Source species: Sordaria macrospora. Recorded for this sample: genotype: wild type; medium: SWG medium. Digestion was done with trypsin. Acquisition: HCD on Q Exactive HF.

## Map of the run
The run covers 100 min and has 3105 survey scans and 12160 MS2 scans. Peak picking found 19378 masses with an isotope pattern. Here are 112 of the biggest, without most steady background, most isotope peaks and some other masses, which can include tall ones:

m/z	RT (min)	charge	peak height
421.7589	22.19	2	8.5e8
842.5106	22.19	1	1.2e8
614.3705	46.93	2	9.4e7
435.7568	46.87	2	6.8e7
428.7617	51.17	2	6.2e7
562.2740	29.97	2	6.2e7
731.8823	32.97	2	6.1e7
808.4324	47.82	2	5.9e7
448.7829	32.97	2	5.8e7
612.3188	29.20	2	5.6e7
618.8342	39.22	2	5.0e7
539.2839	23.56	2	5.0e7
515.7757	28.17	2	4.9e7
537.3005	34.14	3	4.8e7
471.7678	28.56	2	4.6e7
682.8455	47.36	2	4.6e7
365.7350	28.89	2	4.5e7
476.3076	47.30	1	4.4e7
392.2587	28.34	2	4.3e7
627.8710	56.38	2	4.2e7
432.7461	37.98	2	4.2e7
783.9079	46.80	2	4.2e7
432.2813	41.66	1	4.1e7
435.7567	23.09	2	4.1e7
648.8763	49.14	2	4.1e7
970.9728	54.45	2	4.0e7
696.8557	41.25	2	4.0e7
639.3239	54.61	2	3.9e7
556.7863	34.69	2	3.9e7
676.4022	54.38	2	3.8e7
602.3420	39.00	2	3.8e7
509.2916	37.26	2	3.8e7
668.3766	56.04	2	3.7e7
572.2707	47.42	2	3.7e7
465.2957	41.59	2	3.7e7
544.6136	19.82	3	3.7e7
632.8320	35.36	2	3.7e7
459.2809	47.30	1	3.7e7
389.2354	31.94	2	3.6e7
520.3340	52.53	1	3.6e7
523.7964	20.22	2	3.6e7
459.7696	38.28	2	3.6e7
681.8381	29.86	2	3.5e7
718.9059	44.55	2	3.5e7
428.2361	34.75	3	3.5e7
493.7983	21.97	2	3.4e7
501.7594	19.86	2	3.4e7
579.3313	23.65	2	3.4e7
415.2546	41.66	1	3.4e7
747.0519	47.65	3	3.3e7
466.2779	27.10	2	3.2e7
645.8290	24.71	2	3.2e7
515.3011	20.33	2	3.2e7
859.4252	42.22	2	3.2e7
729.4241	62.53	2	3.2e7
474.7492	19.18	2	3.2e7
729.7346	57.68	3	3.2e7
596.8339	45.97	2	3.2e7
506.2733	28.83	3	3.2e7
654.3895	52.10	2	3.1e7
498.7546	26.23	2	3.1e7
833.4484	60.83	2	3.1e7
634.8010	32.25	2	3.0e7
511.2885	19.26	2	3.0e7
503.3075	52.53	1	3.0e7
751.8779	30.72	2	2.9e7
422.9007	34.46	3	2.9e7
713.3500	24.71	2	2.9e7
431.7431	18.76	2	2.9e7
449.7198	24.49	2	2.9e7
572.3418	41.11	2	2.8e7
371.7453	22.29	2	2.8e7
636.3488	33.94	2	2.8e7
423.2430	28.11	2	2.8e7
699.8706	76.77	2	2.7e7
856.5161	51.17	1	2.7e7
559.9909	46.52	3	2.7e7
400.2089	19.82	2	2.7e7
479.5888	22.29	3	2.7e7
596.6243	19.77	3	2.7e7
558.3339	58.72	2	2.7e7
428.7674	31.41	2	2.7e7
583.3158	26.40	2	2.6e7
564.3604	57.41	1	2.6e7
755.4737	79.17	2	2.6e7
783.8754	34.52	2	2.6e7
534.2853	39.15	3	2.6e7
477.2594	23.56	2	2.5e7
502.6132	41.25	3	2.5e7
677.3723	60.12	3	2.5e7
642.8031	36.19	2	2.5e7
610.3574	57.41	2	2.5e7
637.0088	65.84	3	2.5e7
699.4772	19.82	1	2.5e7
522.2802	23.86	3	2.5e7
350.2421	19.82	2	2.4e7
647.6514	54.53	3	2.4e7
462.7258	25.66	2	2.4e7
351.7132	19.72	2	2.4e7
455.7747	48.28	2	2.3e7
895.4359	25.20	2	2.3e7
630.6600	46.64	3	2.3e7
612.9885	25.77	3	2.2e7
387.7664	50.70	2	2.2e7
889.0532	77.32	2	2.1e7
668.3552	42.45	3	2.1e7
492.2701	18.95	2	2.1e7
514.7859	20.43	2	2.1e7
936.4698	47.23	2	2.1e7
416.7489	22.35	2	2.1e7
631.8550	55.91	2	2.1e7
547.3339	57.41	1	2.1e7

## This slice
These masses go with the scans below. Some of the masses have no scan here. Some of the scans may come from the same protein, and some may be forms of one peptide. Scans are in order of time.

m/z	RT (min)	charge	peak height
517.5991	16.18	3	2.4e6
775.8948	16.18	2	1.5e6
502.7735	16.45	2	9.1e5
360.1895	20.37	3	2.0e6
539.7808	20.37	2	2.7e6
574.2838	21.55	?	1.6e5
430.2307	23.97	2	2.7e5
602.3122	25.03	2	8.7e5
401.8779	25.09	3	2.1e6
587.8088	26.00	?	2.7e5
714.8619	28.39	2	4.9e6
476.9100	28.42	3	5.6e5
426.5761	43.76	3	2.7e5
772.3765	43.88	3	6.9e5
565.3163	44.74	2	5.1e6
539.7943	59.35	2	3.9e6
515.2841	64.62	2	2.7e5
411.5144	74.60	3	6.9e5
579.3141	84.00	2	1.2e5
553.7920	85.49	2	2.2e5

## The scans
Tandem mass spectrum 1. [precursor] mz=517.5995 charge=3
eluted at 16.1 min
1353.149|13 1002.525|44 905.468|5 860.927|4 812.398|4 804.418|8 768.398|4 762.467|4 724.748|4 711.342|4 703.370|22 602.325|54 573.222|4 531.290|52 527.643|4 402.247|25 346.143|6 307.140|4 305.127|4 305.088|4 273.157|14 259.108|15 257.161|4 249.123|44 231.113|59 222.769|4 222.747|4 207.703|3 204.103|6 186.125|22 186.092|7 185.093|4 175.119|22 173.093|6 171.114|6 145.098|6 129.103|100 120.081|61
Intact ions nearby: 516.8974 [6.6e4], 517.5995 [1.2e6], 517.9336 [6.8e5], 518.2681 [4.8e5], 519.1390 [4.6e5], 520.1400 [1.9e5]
Matched peaks: 120.08 is immonium F; 145.10 is internal-TA-CO; 173.09 is internal-TA; 175.12 is y1; 186.13 is internal-GK; 249.12 is a2; 257.16 is y2-NH3; 259.11 is b2-H2O; 273.16 is internal-SGK; 346.14 is b3-H2O; 402.25 is y3; 531.29 is y4; 602.33 is y5; 703.37 is y6; 804.42 is y7; 905.47 is y8; 1002.53 is y9
Assignment: EFSGKPTTTAEQVR
Confidence: 99%
Source protein: Adenylate kinase (ADK1, A0A8S9A1C4)

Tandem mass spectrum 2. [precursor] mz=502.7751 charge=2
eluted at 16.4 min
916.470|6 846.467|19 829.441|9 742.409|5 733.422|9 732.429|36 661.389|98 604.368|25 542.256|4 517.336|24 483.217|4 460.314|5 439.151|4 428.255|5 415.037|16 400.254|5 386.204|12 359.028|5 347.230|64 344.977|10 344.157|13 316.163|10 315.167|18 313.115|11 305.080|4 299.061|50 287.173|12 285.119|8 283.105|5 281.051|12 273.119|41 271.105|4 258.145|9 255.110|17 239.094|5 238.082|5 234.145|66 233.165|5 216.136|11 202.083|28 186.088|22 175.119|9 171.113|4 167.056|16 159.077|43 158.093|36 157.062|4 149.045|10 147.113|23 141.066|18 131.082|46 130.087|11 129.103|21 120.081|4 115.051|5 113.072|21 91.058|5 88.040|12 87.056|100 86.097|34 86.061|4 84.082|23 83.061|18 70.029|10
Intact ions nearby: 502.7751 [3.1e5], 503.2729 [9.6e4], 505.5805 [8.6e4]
Matched peaks: 84.08 is immonium K-NH3; 86.10 is immonium L/I; 87.06 is immonium N; 129.10 is y1-H2O; 130.09 is y1-NH3; 131.08 is a2; 141.07 is b2-H2O; 147.11 is y1; 158.09 is internal-NA-CO; 159.08 is b2; 171.11 is internal-GI; 186.09 is internal-NA; 202.08 is internal-SN; 216.14 is y2-H2O; 234.15 is y2; 255.11 is b3-H2O; 258.15 is internal-SGI; 273.12 is b3; 315.17 is internal-GSGI; 316.16 is a4; 344.16 is b4; 347.23 is y3; 460.31 is y4; 517.34 is y5; 604.37 is y6; 661.39 is y7; 732.43 is y8; 829.44 is y9-NH3; 846.47 is y9; 916.47 is y10-NH3
Assignment: ASNAGSGILSK
Confidence: 99%
Source protein: Adenylate kinase (ADK1, A0A8S9A1C4)

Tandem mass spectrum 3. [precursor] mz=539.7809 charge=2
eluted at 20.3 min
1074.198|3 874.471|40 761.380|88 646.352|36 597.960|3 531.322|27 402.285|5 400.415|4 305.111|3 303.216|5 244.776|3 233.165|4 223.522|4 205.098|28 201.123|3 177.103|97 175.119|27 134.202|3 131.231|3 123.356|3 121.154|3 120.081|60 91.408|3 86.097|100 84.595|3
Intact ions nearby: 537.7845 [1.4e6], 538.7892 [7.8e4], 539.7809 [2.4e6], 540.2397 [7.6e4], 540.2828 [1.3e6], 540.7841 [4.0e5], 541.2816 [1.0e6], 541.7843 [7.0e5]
Matched peaks: 86.10 is immonium L/I; 120.08 is immonium F; 175.12 is y1; 177.10 is a2; 205.10 is b2; 303.22 is y2; 402.29 is y3; 531.32 is y4; 646.35 is y5; 761.38 is y6; 874.47 is y7
Assignment: GFIDDEVKR
Confidence: 99%
Source protein: Adenylate kinase (ADK1, A0A8S9A1C4)

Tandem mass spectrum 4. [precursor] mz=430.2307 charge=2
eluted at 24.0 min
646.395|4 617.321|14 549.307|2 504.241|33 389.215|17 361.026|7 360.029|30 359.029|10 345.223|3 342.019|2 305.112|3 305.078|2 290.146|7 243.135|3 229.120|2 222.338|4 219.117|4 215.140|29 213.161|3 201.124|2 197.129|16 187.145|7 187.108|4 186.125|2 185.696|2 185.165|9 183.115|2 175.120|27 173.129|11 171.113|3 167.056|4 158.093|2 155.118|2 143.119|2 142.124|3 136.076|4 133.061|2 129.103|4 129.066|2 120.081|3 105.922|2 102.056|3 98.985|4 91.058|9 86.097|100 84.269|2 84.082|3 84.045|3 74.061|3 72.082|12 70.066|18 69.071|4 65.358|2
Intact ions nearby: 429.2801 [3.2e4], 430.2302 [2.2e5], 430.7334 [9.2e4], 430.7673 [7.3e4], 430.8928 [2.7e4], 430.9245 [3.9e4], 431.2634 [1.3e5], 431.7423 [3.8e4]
Matched peaks: 72.08 is immonium V; 84.05 is immonium E-H2O; 86.10 is immonium L/I; 102.06 is a1; 158.09 is y1-NH3; 175.12 is y1; 201.12 is internal-ID-CO; 215.14 is a2; 229.12 is internal-ID; 243.14 is b2; 290.15 is y2; 389.22 is y3; 504.24 is y4; 617.32 is y5
Assignment: ELIDVDR
Confidence: 98%
Source protein: Geranylgeranyl transferase type-2 subunit beta (SMACR_08042, A0A8S8ZRU4)

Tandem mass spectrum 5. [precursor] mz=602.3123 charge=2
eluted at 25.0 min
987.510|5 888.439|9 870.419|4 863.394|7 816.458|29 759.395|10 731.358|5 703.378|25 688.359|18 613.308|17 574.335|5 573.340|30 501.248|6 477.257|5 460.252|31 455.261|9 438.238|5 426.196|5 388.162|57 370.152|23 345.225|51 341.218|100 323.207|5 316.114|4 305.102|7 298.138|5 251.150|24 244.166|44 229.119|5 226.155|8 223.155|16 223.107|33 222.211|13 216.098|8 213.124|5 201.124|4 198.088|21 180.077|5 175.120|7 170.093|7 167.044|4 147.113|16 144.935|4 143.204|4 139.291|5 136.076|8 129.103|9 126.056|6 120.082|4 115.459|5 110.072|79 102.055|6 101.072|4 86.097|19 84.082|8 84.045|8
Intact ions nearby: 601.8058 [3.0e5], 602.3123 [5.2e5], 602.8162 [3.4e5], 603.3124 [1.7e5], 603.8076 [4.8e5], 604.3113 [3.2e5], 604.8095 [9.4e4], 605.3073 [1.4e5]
Matched peaks: 84.08 is immonium K-NH3; 86.10 is immonium L/I; 110.07 is immonium H; 120.08 is immonium F; 129.10 is y1-H2O; 136.08 is immonium Y; 147.11 is y1; 223.11 is a2; 223.16 is internal-HL-CO; 226.16 is y2-H2O; 244.17 is y2; 251.15 is internal-HL; 323.21 is y3-H2O; 341.22 is y3; 370.15 is b3-H2O; 388.16 is b3; 438.24 is y4-NH3; 455.26 is y4; 501.25 is b4; 703.38 is y6; 731.36 is b6-H2O; 816.46 is y7
Assignment: SYHLTFNPPK
Confidence: 99%
Source protein: Adenylate kinase (ADK1, A0A8S9A1C4)

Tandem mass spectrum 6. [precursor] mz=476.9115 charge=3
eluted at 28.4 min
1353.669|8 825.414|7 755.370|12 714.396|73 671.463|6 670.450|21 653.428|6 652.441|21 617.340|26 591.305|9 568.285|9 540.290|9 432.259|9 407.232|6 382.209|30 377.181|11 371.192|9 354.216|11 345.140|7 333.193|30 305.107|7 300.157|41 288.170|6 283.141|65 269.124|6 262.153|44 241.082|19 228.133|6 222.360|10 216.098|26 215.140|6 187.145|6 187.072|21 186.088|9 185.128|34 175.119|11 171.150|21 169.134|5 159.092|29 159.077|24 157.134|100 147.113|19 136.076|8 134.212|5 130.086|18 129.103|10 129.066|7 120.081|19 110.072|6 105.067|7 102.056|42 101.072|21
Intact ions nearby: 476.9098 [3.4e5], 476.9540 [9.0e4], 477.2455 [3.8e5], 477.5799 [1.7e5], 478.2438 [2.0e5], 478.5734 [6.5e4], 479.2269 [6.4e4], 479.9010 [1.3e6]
Matched peaks: 101.07 is immonium Q; 102.06 is immonium E; 129.10 is y1-H2O; 130.09 is y1-NH3; 147.11 is y1; 157.13 is a2; 159.08 is internal-AS; 159.09 is immonium W; 185.13 is b2; 186.09 is internal-GQ; 187.07 is internal-DA; 216.10 is internal-SQ; 228.13 is internal-QV; 283.14 is internal-PGQ; 300.16 is b3; 333.19 is y2; 345.14 is internal-SQE; 371.19 is b4; 382.21 is internal-PGQV; 432.26 is y3; 568.29 is internal-PGQVW; 617.34 is y5; 714.40 is y6; 825.41 is y7-H2O
Assignment: AIDASQEPGQVWK
Confidence: 99%
Source protein: Adenylate kinase (ADK1, A0A8S9A1C4)

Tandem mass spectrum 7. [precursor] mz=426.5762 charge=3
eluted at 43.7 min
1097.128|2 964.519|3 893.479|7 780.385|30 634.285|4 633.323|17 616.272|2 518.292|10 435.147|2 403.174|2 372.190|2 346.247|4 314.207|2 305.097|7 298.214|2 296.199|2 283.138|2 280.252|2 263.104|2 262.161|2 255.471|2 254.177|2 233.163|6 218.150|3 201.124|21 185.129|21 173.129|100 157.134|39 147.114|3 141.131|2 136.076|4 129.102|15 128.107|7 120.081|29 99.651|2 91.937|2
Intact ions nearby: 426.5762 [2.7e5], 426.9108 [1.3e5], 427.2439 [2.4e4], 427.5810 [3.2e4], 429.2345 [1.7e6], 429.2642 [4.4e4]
Matched peaks: 120.08 is immonium F; 129.10 is y1-H2O; 147.11 is y1; 157.13 is internal-LA-CO; 173.13 is a2; 185.13 is internal-LA; 201.12 is b2; 218.15 is y2; 263.10 is internal-FD; 296.20 is b3-H2O; 298.21 is internal-LLA; 314.21 is b3; 346.25 is y3; 372.19 is internal-GDKA; 518.29 is y5; 633.32 is y6; 780.39 is y7; 893.48 is y8; 964.52 is y9
Assignment: SLLAIFDGDKAK
Confidence: 99%
Source protein: Adenylate kinase (ADK1, A0A8S9A1C4)

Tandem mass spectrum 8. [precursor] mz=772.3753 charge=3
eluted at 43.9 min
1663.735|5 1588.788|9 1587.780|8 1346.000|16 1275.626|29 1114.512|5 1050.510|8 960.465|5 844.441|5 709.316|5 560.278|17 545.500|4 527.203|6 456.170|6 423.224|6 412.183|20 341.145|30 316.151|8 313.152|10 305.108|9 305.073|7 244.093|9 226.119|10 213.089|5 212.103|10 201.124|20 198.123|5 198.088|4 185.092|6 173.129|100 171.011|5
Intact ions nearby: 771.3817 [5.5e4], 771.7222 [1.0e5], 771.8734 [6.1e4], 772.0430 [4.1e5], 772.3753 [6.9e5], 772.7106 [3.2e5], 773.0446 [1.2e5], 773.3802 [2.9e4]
Matched peaks: no ion series assigned
Assignment: none found

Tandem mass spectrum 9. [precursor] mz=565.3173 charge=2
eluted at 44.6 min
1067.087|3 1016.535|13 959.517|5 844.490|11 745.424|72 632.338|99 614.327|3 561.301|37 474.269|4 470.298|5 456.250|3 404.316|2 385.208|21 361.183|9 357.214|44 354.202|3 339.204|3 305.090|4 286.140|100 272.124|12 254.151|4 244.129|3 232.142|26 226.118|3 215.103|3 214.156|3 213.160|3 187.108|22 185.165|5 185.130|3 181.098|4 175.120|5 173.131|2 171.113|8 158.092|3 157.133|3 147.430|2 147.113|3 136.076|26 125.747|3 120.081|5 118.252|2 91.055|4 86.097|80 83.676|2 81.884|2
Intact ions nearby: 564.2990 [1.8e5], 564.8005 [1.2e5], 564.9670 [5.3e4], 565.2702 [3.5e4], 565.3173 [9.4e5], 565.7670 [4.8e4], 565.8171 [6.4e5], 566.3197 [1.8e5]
Matched peaks: 86.10 is immonium L/I; 157.13 is internal-IA-CO; 158.09 is y1-NH3; 171.11 is b2; 175.12 is y1; 185.13 is internal-IA; 185.17 is internal-VI-CO; 187.11 is internal-DV-CO; 213.16 is internal-VI; 215.10 is internal-DV; 232.14 is y2; 272.12 is internal-GDV; 286.14 is b3; 357.21 is a4; 361.18 is y3; 385.21 is b4; 474.27 is y4; 561.30 is y5; 614.33 is y6-H2O; 632.34 is y6; 745.42 is y7; 844.49 is y8; 959.52 is y9; 1016.54 is y10
Assignment: LGDVIASLEGR
Confidence: 99%
Source protein: Adenylate kinase (ADK1, A0A8S9A1C4)

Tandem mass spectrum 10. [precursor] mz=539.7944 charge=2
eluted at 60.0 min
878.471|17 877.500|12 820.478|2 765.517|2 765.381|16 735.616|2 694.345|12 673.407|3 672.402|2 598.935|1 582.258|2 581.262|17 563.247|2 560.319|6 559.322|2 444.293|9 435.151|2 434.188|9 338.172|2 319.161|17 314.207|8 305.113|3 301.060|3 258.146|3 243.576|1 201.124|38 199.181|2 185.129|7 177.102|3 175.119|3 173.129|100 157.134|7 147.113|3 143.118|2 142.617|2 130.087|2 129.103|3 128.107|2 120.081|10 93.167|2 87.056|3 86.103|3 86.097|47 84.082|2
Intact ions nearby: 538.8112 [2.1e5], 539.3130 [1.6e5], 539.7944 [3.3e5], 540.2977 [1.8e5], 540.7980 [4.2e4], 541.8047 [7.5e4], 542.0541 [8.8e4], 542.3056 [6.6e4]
Compared with scan 7, the neutral mass is about 199.13 Da lighter. Recurring here: scan 7's b2, b3 and y1. Shifted by that mass: scan 7's y5 to 319.16 (y3 here), y6 to 434.19 (y4 here), y7 to 581.26 (y5 here), y8 to 694.35 (y6 here), y9 to 765.38 (y7 here).
Matched peaks: 84.08 is immonium K-NH3; 86.10 is immonium L/I; 120.08 is immonium F; 129.10 is y1-H2O; 130.09 is y1-NH3; 147.11 is y1; 157.13 is internal-LA-CO; 173.13 is a2; 185.13 is internal-LA; 201.12 is b2; 314.21 is b3; 319.16 is y3; 434.19 is y4; 435.15 is internal-FDGD; 563.25 is y5-H2O; 581.26 is y5; 694.35 is y6; 765.38 is y7; 878.47 is y8
Assignment: SLLAIFDGDK
Confidence: 99%
Source protein: Adenylate kinase (ADK1, A0A8S9A1C4)
Looks chimeric with: SLGFLDVGLR (2+), giving 175.12 is y1; 258.15 is b3; 444.29 is y4; 559.32 is y5; 672.40 is y6

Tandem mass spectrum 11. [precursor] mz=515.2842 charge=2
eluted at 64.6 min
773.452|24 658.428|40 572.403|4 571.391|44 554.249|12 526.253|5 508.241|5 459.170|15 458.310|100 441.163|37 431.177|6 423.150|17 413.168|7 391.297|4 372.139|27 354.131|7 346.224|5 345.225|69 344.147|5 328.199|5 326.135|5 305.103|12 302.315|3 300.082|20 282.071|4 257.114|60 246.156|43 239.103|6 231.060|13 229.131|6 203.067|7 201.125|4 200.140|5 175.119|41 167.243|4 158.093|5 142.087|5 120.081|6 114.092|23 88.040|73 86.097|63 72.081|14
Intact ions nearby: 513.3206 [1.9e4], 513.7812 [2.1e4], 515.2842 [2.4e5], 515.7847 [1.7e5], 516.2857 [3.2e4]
Matched peaks: 72.08 is immonium V; 86.10 is immonium L/I; 88.04 is immonium D; 114.09 is a1; 142.09 is b1; 158.09 is y1-NH3; 175.12 is y1; 201.13 is internal-SL; 203.07 is internal-DS; 229.13 is y2-NH3; 231.06 is internal-DD; 239.10 is b2-H2O; 246.16 is y2; 257.11 is b2; 328.20 is y3-NH3; 344.15 is a3; 345.23 is y3; 354.13 is b3-H2O; 372.14 is b3; 431.18 is a4; 441.16 is b4-H2O; 458.31 is y4; 459.17 is b4; 554.25 is b5-H2O; 571.39 is y5; 658.43 is y6; 773.45 is y7
Assignment: (+27.99)-IDDSLLVAR
Confidence: 90%
Source protein: Adenylate kinase (ADK1, A0A8S9A1C4)

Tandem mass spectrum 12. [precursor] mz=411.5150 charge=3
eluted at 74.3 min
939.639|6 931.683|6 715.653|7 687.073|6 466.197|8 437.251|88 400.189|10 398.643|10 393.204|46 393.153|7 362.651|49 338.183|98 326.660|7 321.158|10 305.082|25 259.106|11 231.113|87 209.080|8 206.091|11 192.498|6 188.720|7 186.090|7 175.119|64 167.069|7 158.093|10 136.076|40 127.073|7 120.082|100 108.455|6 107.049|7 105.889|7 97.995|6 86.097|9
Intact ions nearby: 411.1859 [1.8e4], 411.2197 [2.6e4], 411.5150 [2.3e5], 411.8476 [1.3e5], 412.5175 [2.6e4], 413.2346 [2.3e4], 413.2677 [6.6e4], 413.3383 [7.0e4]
Matched peaks: 120.08 is immonium F; 136.08 is immonium Y; 158.09 is y1-NH3; 175.12 is y1; 321.16 is y2-NH3; 338.18 is y2; 393.20 is y6++; 437.25 is y3
Assignment: M(+15.99)GDGAFSNVYR
Confidence: 30%
Source protein: Protein kinase domain-containing protein (SMACR_00176, A0A8S9A4I5), if the peptide is right

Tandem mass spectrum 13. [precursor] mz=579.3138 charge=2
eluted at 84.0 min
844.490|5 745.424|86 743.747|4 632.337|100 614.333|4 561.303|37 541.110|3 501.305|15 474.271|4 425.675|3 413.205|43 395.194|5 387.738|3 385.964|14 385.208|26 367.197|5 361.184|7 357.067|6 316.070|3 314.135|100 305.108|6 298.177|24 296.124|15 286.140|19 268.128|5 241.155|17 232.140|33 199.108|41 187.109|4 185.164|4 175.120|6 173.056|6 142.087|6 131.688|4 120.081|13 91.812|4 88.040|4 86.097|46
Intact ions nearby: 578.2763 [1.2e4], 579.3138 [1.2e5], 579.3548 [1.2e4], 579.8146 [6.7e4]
Against scan 9, this peptide measures about 27.99 Da heavier. Recurring here: scan 9's y1, y2, y3, y4, y5, y6, y7 and y8. Moved by the same mass: scan 9's b2 to 199.11, b3 to 314.14, b4 to 413.21.
Matched peaks: 86.10 is immonium L/I; 88.04 is immonium D; 142.09 is b1; 173.06 is internal-GD; 175.12 is y1; 199.11 is b2; 232.14 is y2; 286.14 is a3; 296.12 is b3-H2O; 314.14 is b3; 361.18 is y3; 385.21 is a4; 395.19 is b4-H2O; 413.21 is b4; 474.27 is y4; 561.30 is y5; 614.33 is y6-H2O; 632.34 is y6; 745.42 is y7; 844.49 is y8
Assignment: (+27.99)-LGDVIASLEGR
Confidence: 85%
Source protein: Adenylate kinase (ADK1, A0A8S9A1C4)

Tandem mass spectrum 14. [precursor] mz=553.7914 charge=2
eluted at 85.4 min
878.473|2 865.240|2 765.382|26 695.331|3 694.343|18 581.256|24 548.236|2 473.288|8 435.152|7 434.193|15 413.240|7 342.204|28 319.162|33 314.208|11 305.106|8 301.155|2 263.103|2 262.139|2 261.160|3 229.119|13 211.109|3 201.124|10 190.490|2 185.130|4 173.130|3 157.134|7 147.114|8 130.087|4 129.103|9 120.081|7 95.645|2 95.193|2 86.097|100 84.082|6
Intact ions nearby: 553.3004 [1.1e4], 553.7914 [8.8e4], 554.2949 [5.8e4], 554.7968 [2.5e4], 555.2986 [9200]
Compared with scan 10, the neutral mass is about 27.99 Da heavier. Shared peaks include scan 10's y1, y3, y4, y5, y6, y7 and y8. Moved by the same mass: that scan's b2 to 229.12, b3 to 342.20.
Matched peaks: 84.08 is immonium K-NH3; 86.10 is immonium L/I; 120.08 is immonium F; 129.10 is y1-H2O; 130.09 is y1-NH3; 147.11 is y1; 157.13 is internal-LA-CO; 185.13 is internal-LA; 201.12 is a2; 211.11 is b2-H2O; 229.12 is b2; 261.16 is internal-IF; 262.14 is y2; 263.10 is internal-FD; 301.16 is y3-H2O; 314.21 is a3; 319.16 is y3; 342.20 is b3; 413.24 is b4; 434.19 is y4; 435.15 is internal-FDGD; 581.26 is y5; 694.34 is y6; 765.38 is y7; 878.47 is y8
Assignment: (+27.99)-SLLAIFDGDK
Confidence: 80%
Not ruled out: S(+27.99)LLAIFDGDK, probability 10%
Source protein: Adenylate kinase (ADK1, A0A8S9A1C4)

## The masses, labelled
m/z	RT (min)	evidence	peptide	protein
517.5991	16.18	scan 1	EFSGKPTTTAEQVR	ADK1
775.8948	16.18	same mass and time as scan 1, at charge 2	EFSGKPTTTAEQVR	ADK1
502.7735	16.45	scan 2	ASNAGSGILSK	ADK1
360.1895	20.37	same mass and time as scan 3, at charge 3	GFIDDEVKR	ADK1
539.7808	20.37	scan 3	GFIDDEVKR	ADK1
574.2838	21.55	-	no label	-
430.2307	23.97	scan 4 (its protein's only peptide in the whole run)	ELIDVDR	Geranylgeranyl transferase type-2 subunit beta (A0A8S8ZRU4) (rests on one peptide)
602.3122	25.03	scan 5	SYHLTFNPPK	ADK1
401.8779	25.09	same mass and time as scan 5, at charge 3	SYHLTFNPPK	ADK1
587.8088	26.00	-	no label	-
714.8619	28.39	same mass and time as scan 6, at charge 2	AIDASQEPGQVWK	ADK1
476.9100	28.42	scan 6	AIDASQEPGQVWK	ADK1
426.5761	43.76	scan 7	SLLAIFDGDKAK	ADK1
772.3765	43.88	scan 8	no label	-
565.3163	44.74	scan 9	LGDVIASLEGR	ADK1
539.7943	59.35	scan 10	SLLAIFDGDK	ADK1
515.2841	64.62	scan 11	(+27.99)-IDDSLLVAR	ADK1
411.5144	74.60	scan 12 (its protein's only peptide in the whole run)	M(+15.99)GDGAFSNVYR (only a guess)	Protein kinase domain-containing protein (A0A8S9A4I5), if the peptide is right (rests on one peptide)
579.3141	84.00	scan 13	(+27.99)-LGDVIASLEGR	ADK1
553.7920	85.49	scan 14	(+27.99)-SLLAIFDGDK (site uncertain)	ADK1

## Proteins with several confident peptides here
- Scans 1, 2, 3, 5, 6, 7, 9, 10, 11, 13 and 14: 9 peptides of Adenylate kinase (ADK1, A0A8S9A1C4). These scans cover residues 2-21, 29-42, 156-164, 177-186 and 235-270 of its 278 residues.